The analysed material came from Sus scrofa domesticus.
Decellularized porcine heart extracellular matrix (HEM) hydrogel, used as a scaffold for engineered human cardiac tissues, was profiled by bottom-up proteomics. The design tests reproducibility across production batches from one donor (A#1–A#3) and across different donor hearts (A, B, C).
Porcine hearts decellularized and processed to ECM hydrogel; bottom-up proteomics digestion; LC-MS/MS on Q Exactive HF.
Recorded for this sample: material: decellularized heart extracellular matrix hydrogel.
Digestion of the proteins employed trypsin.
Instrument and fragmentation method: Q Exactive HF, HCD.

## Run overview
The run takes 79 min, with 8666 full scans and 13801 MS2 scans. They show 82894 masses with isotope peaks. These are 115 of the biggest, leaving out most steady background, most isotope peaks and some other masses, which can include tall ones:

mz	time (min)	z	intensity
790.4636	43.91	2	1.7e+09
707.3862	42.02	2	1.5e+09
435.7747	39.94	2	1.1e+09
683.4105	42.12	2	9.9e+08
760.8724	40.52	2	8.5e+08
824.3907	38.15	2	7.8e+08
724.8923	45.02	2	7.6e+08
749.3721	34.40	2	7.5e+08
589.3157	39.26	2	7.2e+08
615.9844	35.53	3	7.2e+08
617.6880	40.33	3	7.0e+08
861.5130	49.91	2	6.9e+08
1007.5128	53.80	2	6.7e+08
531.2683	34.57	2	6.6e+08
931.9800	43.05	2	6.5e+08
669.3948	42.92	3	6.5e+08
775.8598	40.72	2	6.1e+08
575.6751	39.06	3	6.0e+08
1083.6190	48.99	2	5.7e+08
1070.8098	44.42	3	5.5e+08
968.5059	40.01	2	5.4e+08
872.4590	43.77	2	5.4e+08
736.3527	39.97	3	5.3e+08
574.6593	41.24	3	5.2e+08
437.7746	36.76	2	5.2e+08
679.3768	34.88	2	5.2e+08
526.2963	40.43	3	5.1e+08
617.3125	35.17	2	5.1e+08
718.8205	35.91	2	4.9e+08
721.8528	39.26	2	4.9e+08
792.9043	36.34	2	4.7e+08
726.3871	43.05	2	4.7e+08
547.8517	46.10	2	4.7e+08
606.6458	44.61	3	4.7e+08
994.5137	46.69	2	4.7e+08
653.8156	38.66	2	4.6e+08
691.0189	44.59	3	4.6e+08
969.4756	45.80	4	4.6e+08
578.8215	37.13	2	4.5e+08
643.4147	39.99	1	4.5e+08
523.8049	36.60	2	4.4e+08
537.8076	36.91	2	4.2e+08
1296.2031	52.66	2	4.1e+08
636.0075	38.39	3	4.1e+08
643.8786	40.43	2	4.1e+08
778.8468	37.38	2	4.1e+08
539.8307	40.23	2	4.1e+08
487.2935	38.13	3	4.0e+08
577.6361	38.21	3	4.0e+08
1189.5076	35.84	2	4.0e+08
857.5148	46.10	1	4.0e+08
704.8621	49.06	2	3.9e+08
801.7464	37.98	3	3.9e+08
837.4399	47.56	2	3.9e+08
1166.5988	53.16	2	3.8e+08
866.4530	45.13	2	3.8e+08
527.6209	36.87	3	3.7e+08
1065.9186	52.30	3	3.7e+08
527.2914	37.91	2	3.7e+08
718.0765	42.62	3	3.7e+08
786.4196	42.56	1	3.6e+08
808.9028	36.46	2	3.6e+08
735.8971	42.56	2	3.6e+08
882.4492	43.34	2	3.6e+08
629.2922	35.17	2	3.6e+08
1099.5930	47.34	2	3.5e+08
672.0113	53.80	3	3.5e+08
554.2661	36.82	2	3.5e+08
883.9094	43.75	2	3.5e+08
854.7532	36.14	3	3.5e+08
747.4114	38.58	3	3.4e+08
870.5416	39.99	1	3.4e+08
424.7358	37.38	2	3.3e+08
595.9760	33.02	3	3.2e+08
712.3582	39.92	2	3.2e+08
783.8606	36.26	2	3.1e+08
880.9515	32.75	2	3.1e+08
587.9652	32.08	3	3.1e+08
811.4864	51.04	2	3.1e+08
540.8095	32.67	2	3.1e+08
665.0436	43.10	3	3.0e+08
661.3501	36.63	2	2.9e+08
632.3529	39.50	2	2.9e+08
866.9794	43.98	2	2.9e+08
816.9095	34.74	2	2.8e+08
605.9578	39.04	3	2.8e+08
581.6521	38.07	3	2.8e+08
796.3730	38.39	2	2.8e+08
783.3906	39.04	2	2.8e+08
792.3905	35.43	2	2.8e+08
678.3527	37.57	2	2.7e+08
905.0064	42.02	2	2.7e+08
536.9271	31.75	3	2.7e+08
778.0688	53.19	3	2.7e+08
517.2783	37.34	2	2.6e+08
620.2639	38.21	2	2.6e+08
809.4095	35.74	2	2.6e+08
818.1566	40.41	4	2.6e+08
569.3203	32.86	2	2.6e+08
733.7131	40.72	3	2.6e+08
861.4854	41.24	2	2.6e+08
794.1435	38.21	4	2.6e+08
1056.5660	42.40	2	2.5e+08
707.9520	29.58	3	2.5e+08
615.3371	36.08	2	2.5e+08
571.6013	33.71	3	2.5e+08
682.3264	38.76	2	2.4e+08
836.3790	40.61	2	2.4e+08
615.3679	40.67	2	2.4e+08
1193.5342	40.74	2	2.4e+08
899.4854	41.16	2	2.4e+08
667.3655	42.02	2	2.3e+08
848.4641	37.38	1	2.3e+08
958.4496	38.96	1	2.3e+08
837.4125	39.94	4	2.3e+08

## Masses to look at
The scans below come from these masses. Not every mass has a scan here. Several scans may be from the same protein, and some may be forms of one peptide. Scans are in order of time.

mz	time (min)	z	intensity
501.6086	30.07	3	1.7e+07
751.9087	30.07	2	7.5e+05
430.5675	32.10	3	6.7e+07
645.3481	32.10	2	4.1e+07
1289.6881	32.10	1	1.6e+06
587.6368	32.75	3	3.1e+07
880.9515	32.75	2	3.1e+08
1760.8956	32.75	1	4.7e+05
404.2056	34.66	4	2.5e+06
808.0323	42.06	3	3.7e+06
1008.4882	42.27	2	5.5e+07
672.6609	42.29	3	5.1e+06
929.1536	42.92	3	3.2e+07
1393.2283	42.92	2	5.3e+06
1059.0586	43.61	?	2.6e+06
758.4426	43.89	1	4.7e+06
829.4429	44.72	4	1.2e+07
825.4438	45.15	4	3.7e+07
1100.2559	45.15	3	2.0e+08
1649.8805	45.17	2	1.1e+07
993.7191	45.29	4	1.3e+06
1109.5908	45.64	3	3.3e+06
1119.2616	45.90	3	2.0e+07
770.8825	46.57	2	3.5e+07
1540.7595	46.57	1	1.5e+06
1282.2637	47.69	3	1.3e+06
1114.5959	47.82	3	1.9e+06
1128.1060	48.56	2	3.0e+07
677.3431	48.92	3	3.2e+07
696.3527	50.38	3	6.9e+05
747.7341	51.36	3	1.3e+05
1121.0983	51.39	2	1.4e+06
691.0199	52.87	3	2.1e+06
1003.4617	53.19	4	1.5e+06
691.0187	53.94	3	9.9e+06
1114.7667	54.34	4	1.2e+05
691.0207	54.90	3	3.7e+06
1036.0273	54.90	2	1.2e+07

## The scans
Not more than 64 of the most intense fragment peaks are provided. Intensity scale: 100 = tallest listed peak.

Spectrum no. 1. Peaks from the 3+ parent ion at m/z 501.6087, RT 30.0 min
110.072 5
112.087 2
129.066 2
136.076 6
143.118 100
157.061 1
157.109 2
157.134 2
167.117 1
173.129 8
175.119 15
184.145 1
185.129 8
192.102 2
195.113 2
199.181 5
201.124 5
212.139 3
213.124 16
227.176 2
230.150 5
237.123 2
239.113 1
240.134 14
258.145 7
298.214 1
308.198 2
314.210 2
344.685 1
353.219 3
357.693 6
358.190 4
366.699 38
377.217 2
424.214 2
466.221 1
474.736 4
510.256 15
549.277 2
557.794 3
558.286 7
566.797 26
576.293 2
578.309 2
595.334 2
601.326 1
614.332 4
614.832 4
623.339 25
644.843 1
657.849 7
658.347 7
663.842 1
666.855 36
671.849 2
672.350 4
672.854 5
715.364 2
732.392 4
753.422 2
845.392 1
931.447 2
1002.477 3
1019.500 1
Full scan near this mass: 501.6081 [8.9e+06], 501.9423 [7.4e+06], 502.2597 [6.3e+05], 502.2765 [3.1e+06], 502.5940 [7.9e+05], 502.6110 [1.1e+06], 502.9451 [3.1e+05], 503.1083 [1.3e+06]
Sequences that fit:
1) [+57.0215]-LSIIATDHTYRR, probability 90%
Annotated peaks: y(1) at 175.119; y(4) at 595.334; y(5) at 732.392; y(5) 2+ at 366.699; y(6) 2+ at 424.214; y(7) 2+ at 474.736; y(8) at 1019.500; y(8) 2+ at 510.256; y(9) 2+ at 566.797; y(10) 2+ at 623.339; y(11) 2+ at 666.855; b(2) at 258.145; y(1)-H2O at 157.109; y(4)-NH3 at 578.309; y(5)-NH3 at 715.364; y(5)-H2O 2+ at 357.693; y(7)-NH3 at 931.447; y(7)-NH3 2+ at 466.221; y(8)-NH3 at 1002.477; y(9)-H2O 2+ at 557.794; y(9)-NH3 2+ at 558.286; y(10)-H2O 2+ at 614.332; y(10)-NH3 2+ at 614.832; y(11)-H2O 2+ at 657.849; y(11)-NH3 2+ at 658.347; b(2)-H2O at 240.134; b(3)-H2O at 353.219; b(7)-H2O at 753.422; a(1) at 143.118; a(2) at 230.150; int(IA-CO) at 157.134; int(SI-CO) at 173.129; int(IA) at 185.129; int(II-CO) at 199.181; int(SI) at 201.124; int(II) at 227.176; int(HT) at 239.113; int(IIA) at 298.214; int(SII) at 314.210; imm(H) at 110.072; imm(R-NH3) at 112.087; imm(Y) at 136.076

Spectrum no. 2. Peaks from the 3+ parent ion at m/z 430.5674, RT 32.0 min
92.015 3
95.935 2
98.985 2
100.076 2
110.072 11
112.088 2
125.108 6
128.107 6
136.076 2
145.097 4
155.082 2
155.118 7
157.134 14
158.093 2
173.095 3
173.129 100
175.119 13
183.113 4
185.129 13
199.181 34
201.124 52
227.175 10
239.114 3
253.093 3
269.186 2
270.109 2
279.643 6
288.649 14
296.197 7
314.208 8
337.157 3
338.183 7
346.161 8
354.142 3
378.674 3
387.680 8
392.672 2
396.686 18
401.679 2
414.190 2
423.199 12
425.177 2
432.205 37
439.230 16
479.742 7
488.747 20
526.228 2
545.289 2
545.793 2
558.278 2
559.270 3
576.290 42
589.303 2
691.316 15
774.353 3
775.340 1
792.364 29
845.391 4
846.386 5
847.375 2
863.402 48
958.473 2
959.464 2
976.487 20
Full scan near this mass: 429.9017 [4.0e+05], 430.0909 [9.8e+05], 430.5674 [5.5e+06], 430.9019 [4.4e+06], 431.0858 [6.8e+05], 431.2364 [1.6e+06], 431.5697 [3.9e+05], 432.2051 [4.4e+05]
Sequences that fit:
1) LSIIATDHTYR, probability 99%
Annotated peaks: y(1) at 175.119; y(2) at 338.183; y(3) at 439.230; y(4) at 576.290; y(4) 2+ at 288.649; y(5) at 691.316; y(5) 2+ at 346.161; y(6) at 792.364; y(6) 2+ at 396.686; y(7) at 863.402; y(7) 2+ at 432.205; y(8) at 976.487; y(8) 2+ at 488.747; y(9) 2+ at 545.289; b(2) at 201.124; b(3) at 314.208; y(1)-NH3 at 158.093; y(4)-H2O at 558.278; y(4)-H2O 2+ at 279.643; y(5)-H2O 2+ at 337.157; y(6)-H2O at 774.353; y(6)-NH3 at 775.340; y(6)-H2O 2+ at 387.680; y(7)-H2O at 845.391; y(7)-H2O 2+ at 423.199; y(8)-H2O at 958.473; y(8)-NH3 at 959.464; y(8)-H2O 2+ at 479.742; b(2)-H2O at 183.113; b(3)-H2O at 296.197; a(2) at 173.129; int(IA-CO) at 157.134; int(IA) at 185.129; int(II-CO) at 199.181; int(II) at 227.175; int(HT) at 239.114; int(DH) at 253.093; int(TDH) at 354.142; int(ATDH) at 425.177; imm(H) at 110.072; imm(R-NH3) at 112.088; imm(Y) at 136.076; y(9) 2+ isotope at 545.793

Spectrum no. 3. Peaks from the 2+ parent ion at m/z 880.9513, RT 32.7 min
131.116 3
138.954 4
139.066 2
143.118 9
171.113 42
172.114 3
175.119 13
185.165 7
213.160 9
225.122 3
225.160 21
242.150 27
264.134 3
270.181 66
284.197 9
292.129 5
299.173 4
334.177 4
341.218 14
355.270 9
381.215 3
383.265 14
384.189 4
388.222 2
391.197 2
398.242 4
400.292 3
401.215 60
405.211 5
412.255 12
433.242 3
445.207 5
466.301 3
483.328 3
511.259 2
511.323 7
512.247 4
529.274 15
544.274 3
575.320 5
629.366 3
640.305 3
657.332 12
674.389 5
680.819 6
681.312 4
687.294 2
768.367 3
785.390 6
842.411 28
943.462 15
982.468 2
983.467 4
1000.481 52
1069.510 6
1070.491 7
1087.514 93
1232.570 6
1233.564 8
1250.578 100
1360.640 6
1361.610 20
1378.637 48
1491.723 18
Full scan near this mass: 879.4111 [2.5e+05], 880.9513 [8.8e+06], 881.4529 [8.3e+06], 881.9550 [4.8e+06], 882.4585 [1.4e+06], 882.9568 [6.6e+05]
Sequences that fit:
1) VAVLQYSGTGQQQPER, probability 99%
Annotated peaks: y(1) at 175.119; y(3) at 401.215; y(4) at 529.274; y(5) at 657.332; y(6) at 785.390; y(7) at 842.411; y(8) at 943.462; y(9) at 1000.481; y(10) at 1087.514; y(11) at 1250.578; y(12) at 1378.637; y(13) at 1491.723; b(2) at 171.113; b(3) at 270.181; b(4) at 383.265; b(5) at 511.323; b(6) at 674.389; y(3)-NH3 at 384.189; y(4)-H2O at 511.259; y(4)-NH3 at 512.247; y(5)-NH3 at 640.305; y(6)-NH3 at 768.367; y(9)-H2O at 982.468; y(10)-H2O at 1069.510; y(10)-NH3 at 1070.491; y(11)-H2O at 1232.570; y(12)-NH3 at 1361.610; y(12)-H2O 2+ at 680.819; y(12)-NH3 2+ at 681.312; a(2) at 143.118; a(4) at 355.270; a(5) at 483.328; int(VL-CO) at 185.165; int(VL) at 213.160; int(LQ) at 242.150; int(QY-CO) at 264.134; int(AVL) at 284.197; int(QY) at 292.129; int(VLQ) at 341.218; int(LQY) at 405.211; int(AVLQ) at 412.255; b(2) isotope at 172.114; y(11)-H2O isotope at 1233.564

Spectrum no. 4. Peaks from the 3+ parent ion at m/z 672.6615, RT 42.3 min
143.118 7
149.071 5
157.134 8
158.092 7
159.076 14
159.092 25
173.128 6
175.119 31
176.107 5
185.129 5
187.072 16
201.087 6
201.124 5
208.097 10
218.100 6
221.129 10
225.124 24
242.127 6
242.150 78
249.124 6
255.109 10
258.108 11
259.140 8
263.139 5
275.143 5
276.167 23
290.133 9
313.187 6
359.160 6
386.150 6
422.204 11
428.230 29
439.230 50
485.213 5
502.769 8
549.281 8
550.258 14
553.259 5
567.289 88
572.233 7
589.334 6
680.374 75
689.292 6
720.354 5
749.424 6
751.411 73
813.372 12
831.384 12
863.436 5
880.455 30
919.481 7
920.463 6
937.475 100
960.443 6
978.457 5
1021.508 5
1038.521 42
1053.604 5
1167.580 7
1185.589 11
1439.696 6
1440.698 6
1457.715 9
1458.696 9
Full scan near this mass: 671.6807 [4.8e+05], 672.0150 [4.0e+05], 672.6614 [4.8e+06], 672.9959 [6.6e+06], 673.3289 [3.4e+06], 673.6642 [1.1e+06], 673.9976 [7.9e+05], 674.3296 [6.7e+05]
Sequences that fit:
1) LQWMGGGTFTGEALQYTR, probability 99%
Annotated peaks: y(1) at 175.119; y(2) at 276.167; y(3) at 439.230; y(4) at 567.289; y(5) at 680.374; y(6) at 751.411; y(7) at 880.455; y(8) at 937.475; y(9) at 1038.521; y(10) at 1185.589; y(14) at 1457.715; b(2) at 242.150; b(3) at 428.230; b(8) at 831.384; b(9) at 978.457; y(1)-NH3 at 158.092; y(2)-NH3 at 259.140; y(3)-NH3 at 422.204; y(4)-H2O at 549.281; y(4)-NH3 at 550.258; y(4)-H2O 2+ at 275.143; y(10)-H2O at 1167.580; y(14)-H2O at 1439.696; y(14)-H2O 2+ at 720.354; b(2)-NH3 at 225.124; b(8)-H2O at 813.372; b(9)-H2O at 960.443; int(AL-CO) at 157.134; int(GT) at 159.076; int(AL) at 185.129; int(GE) at 187.072; int(EA) at 201.087; int(TF-CO) at 221.129; int(TF) at 249.124; int(GEA) at 258.108; int(ALQ) at 313.187; int(TGEA) at 359.160; imm(W) at 159.092; y(14)-H2O isotope at 1440.698

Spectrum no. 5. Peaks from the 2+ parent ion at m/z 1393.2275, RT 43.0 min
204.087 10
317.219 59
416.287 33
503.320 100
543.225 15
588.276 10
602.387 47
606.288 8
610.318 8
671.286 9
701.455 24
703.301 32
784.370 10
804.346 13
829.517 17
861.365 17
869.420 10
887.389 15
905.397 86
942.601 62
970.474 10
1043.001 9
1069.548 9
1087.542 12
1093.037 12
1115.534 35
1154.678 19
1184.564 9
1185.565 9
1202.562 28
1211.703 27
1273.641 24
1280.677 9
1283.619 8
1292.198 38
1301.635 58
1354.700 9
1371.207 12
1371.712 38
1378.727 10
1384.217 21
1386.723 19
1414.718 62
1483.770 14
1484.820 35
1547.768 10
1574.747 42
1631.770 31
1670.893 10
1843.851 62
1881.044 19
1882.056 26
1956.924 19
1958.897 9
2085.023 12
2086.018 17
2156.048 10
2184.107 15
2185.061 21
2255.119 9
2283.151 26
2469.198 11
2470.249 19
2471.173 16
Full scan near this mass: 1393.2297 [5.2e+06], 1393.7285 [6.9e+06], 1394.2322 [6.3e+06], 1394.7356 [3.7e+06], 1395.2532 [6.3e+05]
Sequences that fit:
1) SDTQRDTTPLSVLC[+57.0215]GPDIQVVSVGIK, probability 99%
Annotated peaks: y(3) at 317.219; y(4) at 416.287; y(5) at 503.320; y(6) at 602.387; y(7) at 701.455; y(8) at 829.517; y(9) at 942.601; y(11) at 1154.678; y(12) at 1211.703; y(14) at 1484.820; y(18) at 1881.044; y(24) 2+ at 1292.198; b(5) at 588.276; b(6) at 703.301; b(7) at 804.346; b(8) at 905.397; b(10) at 1115.534; b(11) at 1202.562; b(12) at 1301.635; b(13) at 1414.718; b(14) at 1574.747; b(15) at 1631.770; b(17) at 1843.851; b(18) at 1956.924; b(19) 2+ at 1043.001; b(21) at 2283.151; y(13)-NH3 at 1354.700; b(8)-H2O at 887.389; b(11)-H2O at 1184.564; b(12)-H2O at 1283.619; a(10) at 1087.542; a(12) at 1273.641; a(13) at 1386.723; p-H2O 2+ at 1384.217; b(11)-H2O isotope at 1185.565; y(18) isotope at 1882.056

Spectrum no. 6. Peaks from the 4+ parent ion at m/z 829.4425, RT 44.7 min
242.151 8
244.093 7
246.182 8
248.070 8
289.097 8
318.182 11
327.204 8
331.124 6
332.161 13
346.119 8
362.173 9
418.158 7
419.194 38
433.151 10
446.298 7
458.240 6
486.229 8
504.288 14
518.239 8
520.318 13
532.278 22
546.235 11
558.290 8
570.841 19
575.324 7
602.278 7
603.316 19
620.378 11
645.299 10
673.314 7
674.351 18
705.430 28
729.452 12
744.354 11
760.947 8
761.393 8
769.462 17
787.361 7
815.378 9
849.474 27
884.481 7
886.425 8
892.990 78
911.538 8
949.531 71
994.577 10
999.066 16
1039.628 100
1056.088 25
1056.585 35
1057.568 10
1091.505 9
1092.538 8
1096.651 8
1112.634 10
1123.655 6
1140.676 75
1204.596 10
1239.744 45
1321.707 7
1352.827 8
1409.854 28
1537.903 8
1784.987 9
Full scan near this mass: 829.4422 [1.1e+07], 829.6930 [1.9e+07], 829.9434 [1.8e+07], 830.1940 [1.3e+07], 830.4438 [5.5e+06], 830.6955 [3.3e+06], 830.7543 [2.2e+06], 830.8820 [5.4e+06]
Sequences that fit:
1) DVFGLAASSDQLNVISC[+57.0215]QGLVTPGRP[+15.9949]GISLVK, probability 70%
Annotated peaks: y(2) at 246.182; y(4) at 446.298; y(7) at 729.452; y(10) at 1039.628; y(10) 2+ at 520.318; y(11) at 1140.676; y(11) 2+ at 570.841; y(12) at 1239.744; y(12) 2+ at 620.378; y(13) at 1352.827; y(14) at 1409.854; y(14) 2+ at 705.430; y(15) at 1537.903; y(15) 2+ at 769.462; y(16) 2+ at 849.474; y(17) at 1784.987; y(17) 2+ at 892.990; y(18) 2+ at 949.531; y(19) 2+ at 999.066; y(20) 2+ at 1056.088; y(21) 2+ at 1112.634; b(3) at 362.173; b(4) at 419.194; b(5) at 532.278; b(6) at 603.316; b(7) at 674.351; b(11) at 1091.505; b(12) at 1204.596; y(11)-NH3 at 1123.655; y(15)-NH3 2+ at 760.947; y(17)-NH3 2+ at 884.481; a(6) at 575.324; int(QL) at 242.151; int(DQ) at 244.093; int(SC[+57.0215]) at 248.070; int(C[+57.0215]Q) at 289.097; int(FGL) at 318.182; int(LNV) at 327.204; int(SDQ) at 331.124; int(C[+57.0215]QG) at 346.119; int(SSDQ) at 418.158; int(SC[+57.0215]QG) at 433.151; y(20) 2+ isotope at 1056.585

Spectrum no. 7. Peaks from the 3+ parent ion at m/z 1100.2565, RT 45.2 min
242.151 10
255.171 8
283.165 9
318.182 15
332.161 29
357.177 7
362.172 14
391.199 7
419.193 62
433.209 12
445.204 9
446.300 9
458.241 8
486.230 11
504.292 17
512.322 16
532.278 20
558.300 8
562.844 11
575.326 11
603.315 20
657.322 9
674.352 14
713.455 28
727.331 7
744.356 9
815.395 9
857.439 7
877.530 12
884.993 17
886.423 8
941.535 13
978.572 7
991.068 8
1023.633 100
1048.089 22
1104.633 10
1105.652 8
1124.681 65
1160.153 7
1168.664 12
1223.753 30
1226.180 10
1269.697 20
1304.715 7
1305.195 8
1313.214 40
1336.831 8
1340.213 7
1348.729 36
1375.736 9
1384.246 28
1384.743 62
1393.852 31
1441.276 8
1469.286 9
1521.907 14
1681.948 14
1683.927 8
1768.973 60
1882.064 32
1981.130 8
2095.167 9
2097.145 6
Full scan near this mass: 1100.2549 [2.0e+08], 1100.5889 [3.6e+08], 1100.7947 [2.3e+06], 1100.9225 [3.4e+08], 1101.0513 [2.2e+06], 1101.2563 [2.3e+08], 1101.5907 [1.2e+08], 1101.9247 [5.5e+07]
Sequences that fit:
1) DVFGLAASSDQLNVISC[+57.0215]QGLVTPGRPGISLVK, probability 99%
Annotated peaks: y(4) at 446.300; y(7) at 713.455; y(10) at 1023.633; y(10) 2+ at 512.322; y(11) at 1124.681; y(11) 2+ at 562.844; y(12) at 1223.753; y(13) at 1336.831; y(14) at 1393.852; y(15) at 1521.907; y(16) at 1681.948; y(17) at 1768.973; y(17) 2+ at 884.993; y(18) at 1882.064; y(18) 2+ at 941.535; y(19) at 1981.130; y(19) 2+ at 991.068; y(20) at 2095.167; y(20) 2+ at 1048.089; y(21) 2+ at 1104.633; y(22) 2+ at 1168.664; y(23) 2+ at 1226.180; y(24) 2+ at 1269.697; y(25) 2+ at 1313.214; y(26) 2+ at 1348.729; y(27) 2+ at 1384.246; y(29) 2+ at 1469.286; b(3) at 362.172; b(4) at 419.193; b(5) at 532.278; b(6) at 603.315; b(7) at 674.352; y(22)-NH3 2+ at 1160.153; y(26)-NH3 2+ at 1340.213; y(27)-NH3 2+ at 1375.736; a(4) at 391.199; int(QL) at 242.151; int(FGL) at 318.182; int(DQL) at 357.177; y(27) 2+ isotope at 1384.743

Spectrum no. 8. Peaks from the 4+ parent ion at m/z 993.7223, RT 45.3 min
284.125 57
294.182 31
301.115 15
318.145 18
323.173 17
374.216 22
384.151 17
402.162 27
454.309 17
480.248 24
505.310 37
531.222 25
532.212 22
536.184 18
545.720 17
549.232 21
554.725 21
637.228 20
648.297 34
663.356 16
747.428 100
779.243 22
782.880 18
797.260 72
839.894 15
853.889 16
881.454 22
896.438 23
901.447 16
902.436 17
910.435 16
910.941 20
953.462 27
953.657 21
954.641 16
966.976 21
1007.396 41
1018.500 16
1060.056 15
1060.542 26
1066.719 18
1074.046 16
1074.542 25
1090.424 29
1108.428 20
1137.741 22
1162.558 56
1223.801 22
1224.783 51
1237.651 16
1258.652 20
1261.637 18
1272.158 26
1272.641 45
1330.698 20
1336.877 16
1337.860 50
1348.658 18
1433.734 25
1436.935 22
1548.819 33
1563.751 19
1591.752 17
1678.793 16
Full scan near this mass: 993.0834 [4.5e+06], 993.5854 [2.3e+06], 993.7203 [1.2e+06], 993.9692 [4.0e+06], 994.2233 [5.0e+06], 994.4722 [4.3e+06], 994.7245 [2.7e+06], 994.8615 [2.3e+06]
Sequences that fit:
1) C[+57.0215]PDYTC[+57.0215]PITFSSPADITILLDGS[+27.9949]ASVGSHNFDTTKR, probability 30%
Annotated peaks: y(4) at 505.310; y(7) at 881.454; y(8) at 1018.500; y(10) at 1162.558; y(11) at 1261.637; y(12) at 1348.658; y(15) at 1591.752; y(16) 2+ at 853.889; y(17) 2+ at 910.435; y(18) 2+ at 966.976; y(20) 2+ at 1074.046; y(24) 2+ at 1272.158; b(4) at 536.184; b(5) at 637.228; b(6) at 797.260; b(8) at 1007.396; b(9) at 1108.428; b(6)-H2O at 779.243; b(9)-H2O at 1090.424; int(PAD) at 284.125; y(17) 2+ isotope at 910.941; y(20) 2+ isotope at 1074.542

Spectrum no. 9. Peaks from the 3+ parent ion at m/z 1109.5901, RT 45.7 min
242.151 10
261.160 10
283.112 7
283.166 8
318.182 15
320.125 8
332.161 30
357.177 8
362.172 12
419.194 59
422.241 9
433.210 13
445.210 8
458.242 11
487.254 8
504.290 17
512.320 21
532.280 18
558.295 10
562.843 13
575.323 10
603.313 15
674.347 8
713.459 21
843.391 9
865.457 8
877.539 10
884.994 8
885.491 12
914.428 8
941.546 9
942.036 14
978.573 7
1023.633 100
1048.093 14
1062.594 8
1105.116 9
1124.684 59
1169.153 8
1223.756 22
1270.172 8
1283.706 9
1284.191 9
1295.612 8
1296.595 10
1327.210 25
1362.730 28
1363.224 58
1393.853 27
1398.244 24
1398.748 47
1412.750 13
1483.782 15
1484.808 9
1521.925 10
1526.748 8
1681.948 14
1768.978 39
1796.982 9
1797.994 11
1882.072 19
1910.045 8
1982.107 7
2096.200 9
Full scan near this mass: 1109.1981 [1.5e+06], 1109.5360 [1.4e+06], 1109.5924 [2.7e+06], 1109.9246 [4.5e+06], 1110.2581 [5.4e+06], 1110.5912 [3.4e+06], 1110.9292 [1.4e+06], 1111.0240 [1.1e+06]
Relative to scan 7, this peptide measures about 28.00 Da heavier. Shared peaks include that scan's y(14), y(15), y(16), y(17), y(17) 2+, y(18), y(18) 2+ and y(20) 2+. Shifted by that mass, divided by the ion's charge: scan 7's y(24) 2+ to 1283.706, y(25) 2+ to 1327.210, y(26) 2+ to 1362.730, y(27) 2+ to 1398.244.
Sequences that fit:
1) DVFGLAASS[+27.9949]DQLNVISC[+57.0215]QGLVTPGRPGISLVK, probability 70%
2) DVFGLAAS[+27.9949]SDQLNVISC[+57.0215]QGLVTPGRPGISLVK, probability 15%
Annotated peaks under the best match: y(7) at 713.459; y(10) at 1023.633; y(10) 2+ at 512.320; y(11) at 1124.684; y(11) 2+ at 562.843; y(12) at 1223.756; y(14) at 1393.853; y(15) at 1521.925; y(16) at 1681.948; y(17) at 1768.978; y(17) 2+ at 884.994; y(18) at 1882.072; y(18) 2+ at 941.546; y(20) 2+ at 1048.093; y(24) 2+ at 1283.706; y(25) 2+ at 1327.210; y(26) 2+ at 1362.730; y(27) 2+ at 1398.244; b(3) at 362.172; b(4) at 419.194; b(5) at 532.280; b(6) at 603.313; b(7) at 674.347; a(6) at 575.323; int(QL) at 242.151; int(FGL) at 318.182; int(DQL) at 357.177; y(17) 2+ isotope at 885.491; y(26) 2+ isotope at 1363.224; y(27) 2+ isotope at 1398.748

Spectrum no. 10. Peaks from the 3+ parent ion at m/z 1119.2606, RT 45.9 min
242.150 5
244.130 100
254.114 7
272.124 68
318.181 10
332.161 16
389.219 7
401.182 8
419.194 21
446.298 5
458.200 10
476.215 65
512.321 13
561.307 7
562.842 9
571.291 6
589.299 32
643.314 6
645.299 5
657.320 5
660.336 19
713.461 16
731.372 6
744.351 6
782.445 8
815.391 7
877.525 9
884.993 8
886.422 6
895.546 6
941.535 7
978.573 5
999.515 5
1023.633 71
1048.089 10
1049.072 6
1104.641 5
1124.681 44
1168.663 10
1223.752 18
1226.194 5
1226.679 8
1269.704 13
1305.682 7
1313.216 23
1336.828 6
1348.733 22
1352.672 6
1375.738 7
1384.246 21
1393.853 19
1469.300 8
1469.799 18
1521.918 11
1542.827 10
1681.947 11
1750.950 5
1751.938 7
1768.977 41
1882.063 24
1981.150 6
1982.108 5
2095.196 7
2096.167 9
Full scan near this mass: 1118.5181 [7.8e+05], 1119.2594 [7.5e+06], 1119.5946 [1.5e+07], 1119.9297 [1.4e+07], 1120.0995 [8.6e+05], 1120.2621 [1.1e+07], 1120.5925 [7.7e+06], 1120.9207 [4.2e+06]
Compared with scan 7, this peptide measures about 57.01 Da heavier. The peaks in common include that scan's y(20) 2+, y(21) 2+, y(22) 2+, y(24) 2+, y(25) 2+, y(26) 2+, y(27) 2+ and y(29) 2+. Shifted by that mass: scan 7's b(3) to 419.194, b(4) to 476.215, b(5) to 589.299, b(6) to 660.336, b(7) to 731.372.
Sequences that fit:
1) [+57.0215]-DVFGLAASSDQLNVISC[+57.0215]QGLVTPGRPGISLVK, probability 65%
Annotated peaks: y(4) at 446.298; y(7) at 713.461; y(10) at 1023.633; y(10) 2+ at 512.321; y(11) at 1124.681; y(11) 2+ at 562.842; y(12) at 1223.752; y(13) at 1336.828; y(14) at 1393.853; y(15) at 1521.918; y(16) at 1681.947; y(17) at 1768.977; y(17) 2+ at 884.993; y(18) at 1882.063; y(18) 2+ at 941.535; y(19) at 1981.150; y(20) 2+ at 1048.089; y(21) 2+ at 1104.641; y(22) 2+ at 1168.663; y(24) 2+ at 1269.704; y(25) 2+ at 1313.216; y(26) 2+ at 1348.733; y(27) 2+ at 1384.246; y(29) 2+ at 1469.300; y(30) 2+ at 1542.827; b(2) at 272.124; b(3) at 419.194; b(4) at 476.215; b(5) at 589.299; b(6) at 660.336; b(7) at 731.372; y(17)-NH3 at 1751.938; y(27)-NH3 2+ at 1375.738; b(2)-H2O at 254.114; b(3)-H2O at 401.182; b(4)-H2O at 458.200; b(5)-H2O at 571.291; a(2) at 244.130; a(5) at 561.307; int(QL) at 242.150; int(FGL) at 318.181; int(FGLA) at 389.219; y(29) 2+ isotope at 1469.799

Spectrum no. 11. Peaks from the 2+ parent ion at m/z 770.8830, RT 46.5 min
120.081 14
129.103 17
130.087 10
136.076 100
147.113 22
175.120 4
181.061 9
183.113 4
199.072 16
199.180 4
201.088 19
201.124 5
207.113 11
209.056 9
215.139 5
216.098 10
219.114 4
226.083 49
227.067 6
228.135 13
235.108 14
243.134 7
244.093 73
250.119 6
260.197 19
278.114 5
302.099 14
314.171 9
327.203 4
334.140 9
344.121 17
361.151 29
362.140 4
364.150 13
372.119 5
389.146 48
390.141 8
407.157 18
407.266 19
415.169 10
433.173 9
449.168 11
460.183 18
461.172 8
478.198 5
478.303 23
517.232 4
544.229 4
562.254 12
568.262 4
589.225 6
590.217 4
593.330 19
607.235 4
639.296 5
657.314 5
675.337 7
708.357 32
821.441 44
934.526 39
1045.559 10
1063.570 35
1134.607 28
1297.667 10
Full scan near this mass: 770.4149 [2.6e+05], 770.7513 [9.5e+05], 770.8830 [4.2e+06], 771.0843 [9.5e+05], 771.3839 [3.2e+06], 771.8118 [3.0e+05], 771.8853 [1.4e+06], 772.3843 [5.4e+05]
Sequences that fit:
1) ENYAELLDDAFLK, probability 99%
Annotated peaks: y(1) at 147.113; y(2) at 260.197; y(3) at 407.266; y(4) at 478.303; y(5) at 593.330; y(6) at 708.357; y(7) at 821.441; y(8) at 934.526; y(9) at 1063.570; y(10) at 1134.607; y(11) at 1297.667; b(2) at 244.093; b(3) at 407.157; b(4) at 478.198; b(5) at 607.235; y(1)-H2O at 129.103; y(1)-NH3 at 130.087; y(9)-H2O at 1045.559; b(2)-H2O at 226.083; b(2)-NH3 at 227.067; b(3)-H2O at 389.146; b(4)-H2O at 460.183; b(4)-NH3 at 461.172; b(5)-H2O at 589.225; a(2) at 216.098; int(AE) at 201.088; int(YA-CO) at 207.113; int(EL-CO) at 215.139; int(AF) at 219.114; int(YA) at 235.108; int(EL) at 243.134; int(NY-CO) at 250.119; int(NY) at 278.114; int(DDA) at 302.099; int(AEL) at 314.171; int(DAF) at 334.140; int(YAE) at 364.150; int(DDAF) at 449.168; imm(F) at 120.081; imm(Y) at 136.076

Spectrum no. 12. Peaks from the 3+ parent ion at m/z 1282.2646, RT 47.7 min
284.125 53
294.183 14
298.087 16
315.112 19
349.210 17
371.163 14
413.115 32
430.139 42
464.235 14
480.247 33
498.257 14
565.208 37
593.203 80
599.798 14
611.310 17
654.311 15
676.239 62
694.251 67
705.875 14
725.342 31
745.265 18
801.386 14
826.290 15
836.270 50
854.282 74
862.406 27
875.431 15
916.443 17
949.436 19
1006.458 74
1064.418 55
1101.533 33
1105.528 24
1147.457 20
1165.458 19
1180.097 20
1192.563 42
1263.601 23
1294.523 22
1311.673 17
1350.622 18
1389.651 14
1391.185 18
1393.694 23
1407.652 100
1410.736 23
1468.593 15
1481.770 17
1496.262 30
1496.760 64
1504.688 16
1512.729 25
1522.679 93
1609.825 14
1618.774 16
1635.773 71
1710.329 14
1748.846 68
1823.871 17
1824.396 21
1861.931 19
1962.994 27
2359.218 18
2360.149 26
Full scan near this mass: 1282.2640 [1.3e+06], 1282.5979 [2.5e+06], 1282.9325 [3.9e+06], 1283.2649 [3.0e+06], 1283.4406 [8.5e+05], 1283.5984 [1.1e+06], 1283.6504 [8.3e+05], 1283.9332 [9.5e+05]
Sequences that fit:
1) [+57.0215]-C[+57.0215]PDYTC[+57.0215]PITFSSPADITILLDGSASVGSHNFDTTK, probability 70%
Annotated peaks: y(3) at 349.210; y(4) at 464.235; y(5) at 611.310; y(6) at 725.342; y(7) at 862.406; y(8) at 949.436; y(9) at 1006.458; y(10) at 1105.528; y(11) at 1192.563; y(12) at 1263.601; y(13) at 1350.622; y(14) at 1407.652; y(15) at 1522.679; y(16) at 1635.773; y(17) at 1748.846; y(18) at 1861.931; y(19) at 1962.994; y(23) 2+ at 1180.097; y(27) 2+ at 1391.185; y(29) 2+ at 1496.262; b(2) at 315.112; b(3) at 430.139; b(4) at 593.203; b(5) at 694.251; b(6) at 854.282; b(8) at 1064.418; b(9) at 1165.458; y(14)-H2O at 1389.651; b(5)-H2O at 676.239; b(6)-H2O at 836.270; b(9)-H2O at 1147.457; b(10)-H2O at 1294.523; b(12)-H2O at 1468.593; a(4) at 565.208; a(6) at 826.290; int(PAD) at 284.125; int(PADIT) at 498.257; y(29) 2+ isotope at 1496.760

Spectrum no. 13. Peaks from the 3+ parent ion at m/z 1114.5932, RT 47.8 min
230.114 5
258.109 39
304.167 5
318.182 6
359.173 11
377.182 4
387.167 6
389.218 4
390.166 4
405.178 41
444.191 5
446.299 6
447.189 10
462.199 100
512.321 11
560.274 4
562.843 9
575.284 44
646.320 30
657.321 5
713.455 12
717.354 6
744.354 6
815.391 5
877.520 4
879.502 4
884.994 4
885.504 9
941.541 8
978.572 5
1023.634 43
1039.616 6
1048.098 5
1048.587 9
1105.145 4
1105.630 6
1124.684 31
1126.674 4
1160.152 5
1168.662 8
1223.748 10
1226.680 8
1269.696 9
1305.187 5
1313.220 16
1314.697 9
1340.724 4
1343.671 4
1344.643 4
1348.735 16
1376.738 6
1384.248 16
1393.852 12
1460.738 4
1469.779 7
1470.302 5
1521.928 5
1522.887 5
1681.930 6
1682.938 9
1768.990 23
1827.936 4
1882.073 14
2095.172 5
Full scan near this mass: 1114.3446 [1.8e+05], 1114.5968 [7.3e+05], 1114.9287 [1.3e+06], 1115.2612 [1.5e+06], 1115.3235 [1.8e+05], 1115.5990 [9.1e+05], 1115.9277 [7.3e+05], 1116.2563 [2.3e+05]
Against scan 7, the neutral mass is about 43.01 Da heavier. Shared peaks include scan 7's y(18) 2+, y(20), y(20) 2+, y(22) 2+, y(24) 2+, y(25) 2+, y(26) 2+ and y(27) 2+. Shifted by that mass: scan 7's b(3) to 405.178, b(4) to 462.199, b(5) to 575.284, b(6) to 646.320, b(7) to 717.354.
Sequences that fit:
1) [+43.0058]-DVFGLAASSDQLNVISC[+57.0215]QGLVTPGRPGISLVK, probability 90%
Annotated peaks: y(4) at 446.299; y(7) at 713.455; y(10) at 1023.634; y(10) 2+ at 512.321; y(11) at 1124.684; y(11) 2+ at 562.843; y(12) at 1223.748; y(14) at 1393.852; y(15) at 1521.928; y(16) at 1681.930; y(17) at 1768.990; y(17) 2+ at 884.994; y(18) at 1882.073; y(18) 2+ at 941.541; y(20) at 2095.172; y(20) 2+ at 1048.098; y(22) 2+ at 1168.662; y(24) 2+ at 1269.696; y(25) 2+ at 1313.220; y(26) 2+ at 1348.735; y(27) 2+ at 1384.248; b(2) at 258.109; b(3) at 405.178; b(4) at 462.199; b(5) at 575.284; b(6) at 646.320; b(7) at 717.354; y(22)-NH3 2+ at 1160.152; b(3)-H2O at 387.167; b(4)-H2O at 444.191; a(2) at 230.114; a(3) at 377.182; int(VFG) at 304.167; int(FGL) at 318.182; int(FGLA) at 389.218; y(16) isotope at 1682.938

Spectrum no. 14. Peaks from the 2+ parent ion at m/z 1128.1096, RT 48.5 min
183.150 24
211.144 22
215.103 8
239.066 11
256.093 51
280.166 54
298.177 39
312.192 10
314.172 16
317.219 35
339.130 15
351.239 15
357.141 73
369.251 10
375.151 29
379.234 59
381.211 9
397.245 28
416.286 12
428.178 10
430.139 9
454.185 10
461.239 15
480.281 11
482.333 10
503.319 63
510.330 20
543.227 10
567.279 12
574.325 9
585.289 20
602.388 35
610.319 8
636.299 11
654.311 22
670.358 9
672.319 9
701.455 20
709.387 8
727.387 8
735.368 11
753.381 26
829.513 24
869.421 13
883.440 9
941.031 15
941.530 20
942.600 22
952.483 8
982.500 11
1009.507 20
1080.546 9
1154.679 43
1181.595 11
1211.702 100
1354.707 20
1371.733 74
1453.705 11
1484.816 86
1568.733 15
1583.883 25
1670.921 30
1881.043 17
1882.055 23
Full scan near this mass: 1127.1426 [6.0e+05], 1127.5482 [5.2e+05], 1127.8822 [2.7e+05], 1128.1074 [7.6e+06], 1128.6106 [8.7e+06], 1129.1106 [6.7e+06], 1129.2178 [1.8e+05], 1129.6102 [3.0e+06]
Relative to scan 5, the neutral mass is about 530.24 Da lighter. Recurring here: that scan's y(6), y(7), y(8), y(9), y(11), y(12), y(14) and y(18). Shifted by that mass: scan 5's b(8) to 375.151 (b(3) here), b(10) to 585.289 (b(5) here), b(11) to 672.319 (b(6) here).
Sequences that fit:
1) [+57.0215]-DTTPLSVLC[+57.0215]GPDIQVVSVGIK, probability 50%
2) D[+57.0215]TTPLSVLC[+57.0215]GPDIQVVSVGIK, probability 10%
Annotated peaks under the best match: y(3) at 317.219; y(4) at 416.286; y(5) at 503.319; y(6) at 602.388; y(7) at 701.455; y(8) at 829.513; y(9) at 942.600; y(11) at 1154.679; y(12) at 1211.702; y(13) at 1371.733; y(14) at 1484.816; y(15) at 1583.883; y(16) at 1670.921; y(18) at 1881.043; y(18) 2+ at 941.031; b(3) at 375.151; b(5) at 585.289; b(6) at 672.319; y(13)-NH3 at 1354.707; b(2)-H2O at 256.093; b(3)-H2O at 357.141; b(5)-H2O at 567.279; b(6)-H2O at 654.311; b(7)-H2O at 753.381; int(PL-CO) at 183.150; int(PL) at 211.144; int(PLS-H2O) at 280.166; int(PLS) at 298.177; int(TPL) at 312.192; int(PLSV) at 397.245; int(C[+57.0215]GPD) at 430.139; int(PLSVL) at 510.330; int(PLSVLC[+57.0215]) at 670.358; y(18) 2+ isotope at 941.530; y(18) isotope at 1882.055

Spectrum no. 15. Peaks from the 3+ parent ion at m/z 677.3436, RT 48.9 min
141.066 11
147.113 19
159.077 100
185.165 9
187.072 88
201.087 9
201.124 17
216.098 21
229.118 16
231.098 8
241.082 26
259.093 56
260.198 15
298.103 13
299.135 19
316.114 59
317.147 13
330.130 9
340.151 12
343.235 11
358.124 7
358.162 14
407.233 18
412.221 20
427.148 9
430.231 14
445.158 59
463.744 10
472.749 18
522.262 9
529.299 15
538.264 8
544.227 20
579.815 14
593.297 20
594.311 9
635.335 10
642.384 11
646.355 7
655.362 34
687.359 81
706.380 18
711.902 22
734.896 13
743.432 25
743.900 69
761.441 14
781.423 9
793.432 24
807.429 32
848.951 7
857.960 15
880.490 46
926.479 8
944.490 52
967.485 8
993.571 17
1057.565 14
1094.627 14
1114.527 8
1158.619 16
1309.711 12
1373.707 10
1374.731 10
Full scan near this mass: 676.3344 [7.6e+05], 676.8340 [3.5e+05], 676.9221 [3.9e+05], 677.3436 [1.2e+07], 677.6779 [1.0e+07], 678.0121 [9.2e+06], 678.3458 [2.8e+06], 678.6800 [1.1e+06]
Sequences that fit:
1) DAEEVISQTIHTIADM[+15.9949]IK, probability 99%
Annotated peaks: y(1) at 147.113; y(2) at 260.198; y(3) at 407.233; y(4) at 522.262; y(5) at 593.297; y(6) at 706.380; y(7) at 807.429; y(8) at 944.490; y(8) 2+ at 472.749; y(9) at 1057.565; y(10) at 1158.619; y(10) 2+ at 579.815; y(12) at 1373.707; y(12) 2+ at 687.359; y(13) 2+ at 743.900; y(14) 2+ at 793.432; y(15) 2+ at 857.960; b(2) at 187.072; b(3) at 316.114; b(4) at 445.158; b(5) at 544.227; y(3)-CH4SO at 343.235; y(5)-CH4SO at 529.299; y(6)-CH4SO at 642.384; y(7)-CH4SO at 743.432; y(8)-CH4SO at 880.490; y(8)-H2O at 926.479; y(8)-H2O 2+ at 463.744; y(9)-CH4SO at 993.571; y(10)-CH4SO at 1094.627; y(11)-NH3 2+ at 635.335; y(12)-CH4SO at 1309.711; y(12)-CH4SO 2+ at 655.362; y(13)-CH4SO 2+ at 711.902; y(13)-H2O 2+ at 734.896; y(14)-CH4SO 2+ at 761.441; y(15)-H2O 2+ at 848.951; b(3)-H2O at 298.103; b(4)-H2O at 427.148; a(2) at 159.077; int(AE) at 201.087; int(IS) at 201.124; int(SQ) at 216.098; int(EV) at 229.118; int(EE-CO) at 231.098; int(EE-H2O) at 241.082; int(EE) at 259.093; int(SQT-H2O) at 299.135; int(SQT) at 317.147; int(AEE) at 330.130; int(EEV-H2O) at 340.151; int(EEV) at 358.162; int(ISQT) at 430.231

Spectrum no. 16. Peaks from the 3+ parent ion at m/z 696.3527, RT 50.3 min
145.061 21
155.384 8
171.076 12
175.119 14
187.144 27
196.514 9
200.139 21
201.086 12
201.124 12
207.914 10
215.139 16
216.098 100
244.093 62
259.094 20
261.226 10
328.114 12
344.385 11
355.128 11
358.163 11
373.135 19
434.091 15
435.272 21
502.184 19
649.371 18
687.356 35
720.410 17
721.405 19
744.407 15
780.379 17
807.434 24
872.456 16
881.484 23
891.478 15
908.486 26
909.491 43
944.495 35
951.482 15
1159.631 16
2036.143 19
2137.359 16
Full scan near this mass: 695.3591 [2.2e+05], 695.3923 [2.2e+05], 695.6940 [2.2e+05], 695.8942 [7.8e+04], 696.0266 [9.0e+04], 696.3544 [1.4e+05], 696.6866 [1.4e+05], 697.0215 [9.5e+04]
Sequences that fit:
1) [+57.0215]-DAEEVISQTIHTIADM[+15.9949]IK, probability 35%
Annotated peaks: y(7) at 807.434; y(8) at 944.495; y(12) 2+ at 687.356; b(2) at 244.093; b(3) at 373.135; b(4) at 502.184; b(3)-H2O at 355.128; a(1) at 145.061; a(2) at 216.098; int(EEV) at 358.163

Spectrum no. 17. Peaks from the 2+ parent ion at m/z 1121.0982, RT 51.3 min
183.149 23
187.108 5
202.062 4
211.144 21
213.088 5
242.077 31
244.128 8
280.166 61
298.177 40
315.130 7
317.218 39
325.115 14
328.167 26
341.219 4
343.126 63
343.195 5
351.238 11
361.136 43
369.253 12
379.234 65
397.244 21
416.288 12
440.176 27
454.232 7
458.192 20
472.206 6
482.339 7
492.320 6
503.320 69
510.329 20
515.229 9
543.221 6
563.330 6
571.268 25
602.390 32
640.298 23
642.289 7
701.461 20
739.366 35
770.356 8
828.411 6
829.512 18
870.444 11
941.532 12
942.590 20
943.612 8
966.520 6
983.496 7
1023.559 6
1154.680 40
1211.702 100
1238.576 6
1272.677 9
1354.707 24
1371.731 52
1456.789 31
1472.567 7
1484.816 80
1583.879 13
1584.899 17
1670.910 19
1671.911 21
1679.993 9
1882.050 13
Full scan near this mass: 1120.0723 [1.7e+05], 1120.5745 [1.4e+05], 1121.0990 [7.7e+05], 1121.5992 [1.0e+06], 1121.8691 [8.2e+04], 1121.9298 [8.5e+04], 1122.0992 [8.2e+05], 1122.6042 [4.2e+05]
Compared with scan 5, the neutral mass is about 544.26 Da lighter. Shared peaks include scan 5's y(5), y(6), y(7), y(8), y(9), y(11), y(12) and y(14). Shifted by that mass: scan 5's b(8) to 361.136 (b(3) here), b(10) to 571.268 (b(5) here), b(13) to 870.444 (b(8) here).
Sequences that fit:
1) [+43.0058]-DTTPLSVLC[+57.0215]GPDIQVVSVGIK, probability 85%
Annotated peaks: y(3) at 317.218; y(4) at 416.288; y(5) at 503.320; y(6) at 602.390; y(7) at 701.461; y(8) at 829.512; y(9) at 942.590; y(11) at 1154.680; y(12) at 1211.702; y(13) at 1371.731; y(14) at 1484.816; y(15) at 1583.879; y(16) at 1670.910; b(3) at 361.136; b(4) at 458.192; b(5) at 571.268; b(8) at 870.444; y(13)-NH3 at 1354.707; b(2)-H2O at 242.077; b(3)-H2O at 343.126; b(4)-H2O at 440.176; b(6)-H2O at 640.298; b(7)-H2O at 739.366; int(PL-CO) at 183.149; int(SV) at 187.108; int(PL) at 211.144; int(PD) at 213.088; int(SVG) at 244.128; int(PLS-H2O) at 280.166; int(PLS) at 298.177; int(IQV) at 341.219; int(PLSV) at 397.244; int(PDIQ) at 454.232; int(PLSVL) at 510.329; y(16) isotope at 1671.911

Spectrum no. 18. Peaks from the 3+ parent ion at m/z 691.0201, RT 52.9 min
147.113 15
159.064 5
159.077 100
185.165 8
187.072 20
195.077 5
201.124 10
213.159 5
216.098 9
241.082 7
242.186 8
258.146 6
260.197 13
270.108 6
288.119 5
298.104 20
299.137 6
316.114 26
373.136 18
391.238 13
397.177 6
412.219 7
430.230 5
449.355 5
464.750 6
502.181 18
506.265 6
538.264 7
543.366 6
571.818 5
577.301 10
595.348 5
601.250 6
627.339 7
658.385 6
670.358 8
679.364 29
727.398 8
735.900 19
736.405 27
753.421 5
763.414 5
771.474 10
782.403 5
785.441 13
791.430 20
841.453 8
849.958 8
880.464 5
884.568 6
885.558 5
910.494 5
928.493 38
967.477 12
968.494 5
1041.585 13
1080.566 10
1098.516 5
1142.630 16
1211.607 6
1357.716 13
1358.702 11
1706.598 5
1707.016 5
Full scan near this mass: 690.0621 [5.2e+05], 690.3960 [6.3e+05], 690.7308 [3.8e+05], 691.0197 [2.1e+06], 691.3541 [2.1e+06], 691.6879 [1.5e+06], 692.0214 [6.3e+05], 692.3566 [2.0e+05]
Sequences that fit:
1) [+57.0215]-DAEEVISQTIHTIADMIK, probability 35%
2) DAE[+57.0215]EVISQTIHTIADMIK, probability 25%
3) DAEE[+57.0215]VISQTIHTIADMIK, probability 10%
Annotated peaks under the best match: y(1) at 147.113; y(2) at 260.197; y(3) at 391.238; y(4) at 506.265; y(5) at 577.301; y(7) at 791.430; y(8) at 928.493; y(8) 2+ at 464.750; y(9) at 1041.585; y(10) at 1142.630; y(10) 2+ at 571.818; y(12) at 1357.716; y(12) 2+ at 679.364; y(13) 2+ at 735.900; y(14) 2+ at 785.441; y(15) 2+ at 849.958; b(3) at 373.136; b(4) at 502.181; b(5) at 601.250; y(2)-H2O at 242.186; y(8)-H2O at 910.494; y(11)-NH3 2+ at 627.339; y(12)-H2O 2+ at 670.358; y(13)-NH3 2+ at 727.398; y(15)-NH3 2+ at 841.453; a(2) at 216.098; int(AD-CO) at 159.077; int(VI-CO) at 185.165; int(AD) at 187.072; int(IS) at 201.124; int(VI) at 213.159; int(ISQT) at 430.230; y(13) 2+ isotope at 736.405

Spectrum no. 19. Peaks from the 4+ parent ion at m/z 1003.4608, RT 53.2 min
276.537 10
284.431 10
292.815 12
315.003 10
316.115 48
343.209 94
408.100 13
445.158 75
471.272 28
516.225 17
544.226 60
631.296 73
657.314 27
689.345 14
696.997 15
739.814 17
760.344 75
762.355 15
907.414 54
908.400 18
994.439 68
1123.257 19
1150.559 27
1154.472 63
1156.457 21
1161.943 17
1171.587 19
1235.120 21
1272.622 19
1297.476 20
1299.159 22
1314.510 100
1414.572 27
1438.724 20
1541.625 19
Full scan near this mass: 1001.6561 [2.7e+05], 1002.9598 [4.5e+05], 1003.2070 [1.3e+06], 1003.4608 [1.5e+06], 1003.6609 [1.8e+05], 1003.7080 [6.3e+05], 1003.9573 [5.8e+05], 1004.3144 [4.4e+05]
Sequences that fit:
1) DAEEVISQTIHTIADM[+15.9949]IKNN[+0.9840]VEQVC[+57.0215]C[+57.0215]SFEC[+57.0215]QPAR as its M+1 isotope, probability 35%
2) DAEEVISQTIHTIADM[+15.9949]IKN[+0.9840]NVEQVC[+57.0215]C[+57.0215]SFEC[+57.0215]QPAR as its M+1 isotope, probability 30%
3) DAEEVISQ[+0.9840]TIHTIADM[+15.9949]IKNNVEQVC[+57.0215]C[+57.0215]SFEC[+57.0215]QPAR as its M+1 isotope, probability 15%
Annotated peaks under the best match: y(3) at 343.209; y(4) at 471.272; y(5) at 631.296; y(6) at 760.344; y(7) at 907.414; y(8) at 994.439; y(9) at 1154.472; y(10) at 1314.510; y(12) at 1541.625; b(3) at 316.115; b(4) at 445.158; b(5) at 544.226; b(6) at 657.314; y(10)-NH3 at 1297.476; int(C[+57.0215]C[+57.0215]S) at 408.100

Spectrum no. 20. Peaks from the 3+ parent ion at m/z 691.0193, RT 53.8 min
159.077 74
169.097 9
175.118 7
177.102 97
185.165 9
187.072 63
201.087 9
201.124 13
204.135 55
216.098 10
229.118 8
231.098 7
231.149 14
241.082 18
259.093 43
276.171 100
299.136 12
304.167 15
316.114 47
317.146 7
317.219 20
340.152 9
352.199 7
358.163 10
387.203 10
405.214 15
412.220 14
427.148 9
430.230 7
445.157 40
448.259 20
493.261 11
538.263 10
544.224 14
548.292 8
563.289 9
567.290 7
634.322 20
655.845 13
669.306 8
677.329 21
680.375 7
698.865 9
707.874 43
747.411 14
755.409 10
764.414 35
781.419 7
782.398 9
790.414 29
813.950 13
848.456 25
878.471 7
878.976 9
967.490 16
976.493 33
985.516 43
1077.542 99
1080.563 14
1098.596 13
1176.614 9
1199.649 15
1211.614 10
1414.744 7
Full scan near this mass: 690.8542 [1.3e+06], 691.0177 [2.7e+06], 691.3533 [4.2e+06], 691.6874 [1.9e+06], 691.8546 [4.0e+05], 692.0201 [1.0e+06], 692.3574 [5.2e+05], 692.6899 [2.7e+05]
Sequences that fit: no reliable match

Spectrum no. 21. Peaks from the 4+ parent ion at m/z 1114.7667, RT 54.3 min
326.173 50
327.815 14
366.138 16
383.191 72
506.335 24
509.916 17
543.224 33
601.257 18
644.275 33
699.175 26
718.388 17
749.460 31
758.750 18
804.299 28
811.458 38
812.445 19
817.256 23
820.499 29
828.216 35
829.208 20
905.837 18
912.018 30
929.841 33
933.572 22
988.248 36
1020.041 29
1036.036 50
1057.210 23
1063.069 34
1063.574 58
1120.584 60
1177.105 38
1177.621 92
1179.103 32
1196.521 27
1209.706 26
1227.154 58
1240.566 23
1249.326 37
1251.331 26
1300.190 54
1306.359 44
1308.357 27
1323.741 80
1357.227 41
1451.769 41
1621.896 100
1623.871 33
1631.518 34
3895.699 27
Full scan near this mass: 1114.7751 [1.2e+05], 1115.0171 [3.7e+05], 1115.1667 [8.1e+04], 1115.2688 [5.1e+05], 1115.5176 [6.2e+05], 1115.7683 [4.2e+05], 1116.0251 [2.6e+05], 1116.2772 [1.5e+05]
Sequences that fit:
1) MC[+57.0215]SC[+57.0215]C[+57.0215]EC[+57.0215]TC[+57.0215]GPIDILFVLDSSESIGLQNFEIAKDFIVK, probability 90%
Annotated peaks: y(4) at 506.335; y(6) at 749.460; y(7) at 820.499; y(8) at 933.572; y(10) at 1209.706; y(11) at 1323.741; y(12) at 1451.769; y(14) at 1621.896; y(14) 2+ at 811.458; y(19) 2+ at 1063.069; y(20) 2+ at 1120.584; y(21) 2+ at 1177.105; y(23) 2+ at 1300.190; b(5) at 699.175; b(6) at 828.216; b(7) at 988.248; b(9) at 1249.326; b(10) at 1306.359; b(13) at 1631.518; int(PID) at 326.173; int(GPID) at 383.191; y(19) 2+ isotope at 1063.574

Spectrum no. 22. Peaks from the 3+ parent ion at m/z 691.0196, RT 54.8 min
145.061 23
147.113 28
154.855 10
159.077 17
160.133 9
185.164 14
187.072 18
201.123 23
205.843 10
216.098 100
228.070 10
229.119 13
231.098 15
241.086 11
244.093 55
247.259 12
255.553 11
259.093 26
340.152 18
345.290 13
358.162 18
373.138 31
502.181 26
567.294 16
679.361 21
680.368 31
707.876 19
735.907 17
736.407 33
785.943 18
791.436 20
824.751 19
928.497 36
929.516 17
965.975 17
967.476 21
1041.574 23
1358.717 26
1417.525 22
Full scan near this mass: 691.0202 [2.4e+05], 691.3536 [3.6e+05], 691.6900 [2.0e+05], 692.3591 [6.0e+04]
Sequences that fit:
1) [+57.0215]-DAEEVISQTIHTIADMIK, probability 70%
Annotated peaks: y(1) at 147.113; y(7) at 791.436; y(8) at 928.497; y(9) at 1041.574; y(12) 2+ at 679.361; y(13) 2+ at 735.907; b(2) at 244.093; b(3) at 373.138; b(4) at 502.181; a(1) at 145.061; a(2) at 216.098; int(AD-CO) at 159.077; int(AD) at 187.072; int(IS) at 201.123; int(EV) at 229.119; int(EE-CO) at 231.098; int(EE) at 259.093; int(EEV-H2O) at 340.152; int(EEV) at 358.162

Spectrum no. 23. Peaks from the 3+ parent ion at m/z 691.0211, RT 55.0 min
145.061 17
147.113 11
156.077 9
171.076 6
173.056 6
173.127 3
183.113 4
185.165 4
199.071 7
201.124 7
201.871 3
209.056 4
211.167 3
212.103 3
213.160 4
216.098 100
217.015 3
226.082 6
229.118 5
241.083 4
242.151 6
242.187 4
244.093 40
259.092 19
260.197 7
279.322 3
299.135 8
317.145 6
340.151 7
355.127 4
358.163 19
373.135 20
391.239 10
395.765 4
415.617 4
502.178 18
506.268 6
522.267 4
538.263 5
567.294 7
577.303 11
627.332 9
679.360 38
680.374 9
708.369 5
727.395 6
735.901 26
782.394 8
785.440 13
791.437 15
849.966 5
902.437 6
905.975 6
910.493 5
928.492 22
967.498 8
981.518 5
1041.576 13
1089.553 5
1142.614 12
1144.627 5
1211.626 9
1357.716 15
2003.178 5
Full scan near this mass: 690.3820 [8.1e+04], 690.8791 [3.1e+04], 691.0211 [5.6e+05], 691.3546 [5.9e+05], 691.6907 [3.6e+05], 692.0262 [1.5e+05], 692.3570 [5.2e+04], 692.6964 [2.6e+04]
Sequences that fit:
1) [+57.0215]-DAEEVISQTIHTIADMIK, probability 90%
Annotated peaks: y(1) at 147.113; y(2) at 260.197; y(3) at 391.239; y(4) at 506.268; y(5) at 577.303; y(7) at 791.437; y(8) at 928.492; y(9) at 1041.576; y(10) at 1142.614; y(12) at 1357.716; y(12) 2+ at 679.360; y(13) 2+ at 735.901; y(14) 2+ at 785.440; y(15) 2+ at 849.966; b(1) at 173.056; b(2) at 244.093; b(3) at 373.135; b(4) at 502.178; y(2)-H2O at 242.187; y(8)-H2O at 910.493; y(11)-NH3 2+ at 627.332; y(13)-NH3 2+ at 727.395; y(16)-NH3 2+ at 905.975; b(2)-H2O at 226.082; b(3)-H2O at 355.127; a(1) at 145.061; a(2) at 216.098; int(IS-CO) at 173.127; int(IS-H2O) at 183.113; int(VI-CO) at 185.165; int(IS) at 201.124; int(VI) at 213.160; int(EV) at 229.118; int(EE-H2O) at 241.083; int(EE) at 259.092; int(SQT-H2O) at 299.135; int(SQT) at 317.145; int(EEV-H2O) at 340.151; int(EEV) at 358.163

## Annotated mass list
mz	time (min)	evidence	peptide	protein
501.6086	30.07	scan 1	[+57.0215]-LSIIATDHTYRR	Collagen alpha-1(VI) chain (A0A480QX91)
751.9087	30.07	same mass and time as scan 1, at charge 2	[+57.0215]-LSIIATDHTYRR	Collagen alpha-1(VI) chain (A0A480QX91)
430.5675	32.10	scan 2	LSIIATDHTYR	Collagen alpha-1(VI) chain (A0A480QX91)
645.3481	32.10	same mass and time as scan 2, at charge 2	LSIIATDHTYR	Collagen alpha-1(VI) chain (A0A480QX91)
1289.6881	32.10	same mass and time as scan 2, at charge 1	LSIIATDHTYR	Collagen alpha-1(VI) chain (A0A480QX91)
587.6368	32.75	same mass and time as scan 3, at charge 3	VAVLQYSGTGQQQPER	Collagen alpha-1(VI) chain (A0A480QX91)
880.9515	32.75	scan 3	VAVLQYSGTGQQQPER	Collagen alpha-1(VI) chain (A0A480QX91)
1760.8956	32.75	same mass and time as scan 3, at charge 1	VAVLQYSGTGQQQPER	Collagen alpha-1(VI) chain (A0A480QX91)
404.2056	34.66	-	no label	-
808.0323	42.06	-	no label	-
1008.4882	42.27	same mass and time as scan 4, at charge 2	LQWMGGGTFTGEALQYTR	Collagen alpha-1(VI) chain (A0A480QX91)
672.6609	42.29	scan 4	LQWMGGGTFTGEALQYTR	Collagen alpha-1(VI) chain (A0A480QX91)
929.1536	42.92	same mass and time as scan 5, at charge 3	SDTQRDTTPLSVLC[+57.0215]GPDIQVVSVGIK	Collagen alpha-1(VI) chain (A0A480QX91)
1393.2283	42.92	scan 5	SDTQRDTTPLSVLC[+57.0215]GPDIQVVSVGIK	Collagen alpha-1(VI) chain (A0A480QX91)
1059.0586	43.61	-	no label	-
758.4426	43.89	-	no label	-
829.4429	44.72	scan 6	DVFGLAASSDQLNVISC[+57.0215]QGLVTPGRP[+15.9949]GISLVK (uncertain)	Collagen alpha-1(VI) chain (A0A480QX91), if the peptide is right
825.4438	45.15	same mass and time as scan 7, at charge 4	DVFGLAASSDQLNVISC[+57.0215]QGLVTPGRPGISLVK	Collagen alpha-1(VI) chain (A0A480QX91)
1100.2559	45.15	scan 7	DVFGLAASSDQLNVISC[+57.0215]QGLVTPGRPGISLVK	Collagen alpha-1(VI) chain (A0A480QX91)
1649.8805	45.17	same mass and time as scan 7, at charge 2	DVFGLAASSDQLNVISC[+57.0215]QGLVTPGRPGISLVK	Collagen alpha-1(VI) chain (A0A480QX91)
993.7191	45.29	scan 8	C[+57.0215]PDYTC[+57.0215]PITFSSPADITILLDGS[+27.9949]ASVGSHNFDTTKR (only a guess)	Collagen alpha-1(VI) chain (A0A480QX91), if the peptide is right
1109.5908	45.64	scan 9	DVFGLAASS[+27.9949]DQLNVISC[+57.0215]QGLVTPGRPGISLVK (site uncertain)	Collagen alpha-1(VI) chain (A0A480QX91)
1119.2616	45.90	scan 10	[+57.0215]-DVFGLAASSDQLNVISC[+57.0215]QGLVTPGRPGISLVK (uncertain)	Collagen alpha-1(VI) chain (A0A480QX91), if the peptide is right
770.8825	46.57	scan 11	ENYAELLDDAFLK	Collagen alpha-1(VI) chain (A0A480QX91)
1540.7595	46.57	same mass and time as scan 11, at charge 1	ENYAELLDDAFLK	Collagen alpha-1(VI) chain (A0A480QX91)
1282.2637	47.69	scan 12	[+57.0215]-C[+57.0215]PDYTC[+57.0215]PITFSSPADITILLDGSASVGSHNFDTTK (uncertain)	Collagen alpha-1(VI) chain (A0A480QX91), if the peptide is right
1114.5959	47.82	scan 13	[+43.0058]-DVFGLAASSDQLNVISC[+57.0215]QGLVTPGRPGISLVK	Collagen alpha-1(VI) chain (A0A480QX91)
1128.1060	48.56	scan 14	[+57.0215]-DTTPLSVLC[+57.0215]GPDIQVVSVGIK (uncertain)	Collagen alpha-1(VI) chain (A0A480QX91), if the peptide is right
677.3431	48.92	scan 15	DAEEVISQTIHTIADM[+15.9949]IK	Collagen alpha-1(VI) chain (A0A480QX91)
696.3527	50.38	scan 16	[+57.0215]-DAEEVISQTIHTIADM[+15.9949]IK (only a guess)	Collagen alpha-1(VI) chain (A0A480QX91), if the peptide is right
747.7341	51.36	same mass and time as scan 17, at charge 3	[+43.0058]-DTTPLSVLC[+57.0215]GPDIQVVSVGIK	Collagen alpha-1(VI) chain (A0A480QX91)
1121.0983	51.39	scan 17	[+43.0058]-DTTPLSVLC[+57.0215]GPDIQVVSVGIK	Collagen alpha-1(VI) chain (A0A480QX91)
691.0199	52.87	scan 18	[+57.0215]-DAEEVISQTIHTIADMIK (only a guess)	Collagen alpha-1(VI) chain (A0A480QX91), if the peptide is right
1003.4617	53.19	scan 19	DAEEVISQTIHTIADM[+15.9949]IKNN[+0.9840]VEQVC[+57.0215]C[+57.0215]SFEC[+57.0215]QPAR as its M+1 isotope (only a guess)	Collagen alpha-1(VI) chain (A0A480QX91), if the peptide is right
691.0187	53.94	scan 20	no label	-
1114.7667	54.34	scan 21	MC[+57.0215]SC[+57.0215]C[+57.0215]EC[+57.0215]TC[+57.0215]GPIDILFVLDSSESIGLQNFEIAKDFIVK	Collagen alpha-1(VI) chain (A0A480QX91)
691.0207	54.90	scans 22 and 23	[+57.0215]-DAEEVISQTIHTIADMIK	Collagen alpha-1(VI) chain (A0A480QX91)
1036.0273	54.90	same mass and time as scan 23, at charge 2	[+57.0215]-DAEEVISQTIHTIADMIK	Collagen alpha-1(VI) chain (A0A480QX91)

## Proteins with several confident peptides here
- Scans 1, 2, 3, 4, 5, 7, 9, 11, 13, 15, 17, 21 and 23: 10 peptides of Collagen alpha-1(VI) chain (A0A480QX91). These scans cover residues 200-211, 223-240, 725-762, 816-833, 854-924 and 994-1009 of its 1149 residues. Scans 6, 8, 10, 12, 14, 16, 18, 19 and 22 may belong here too.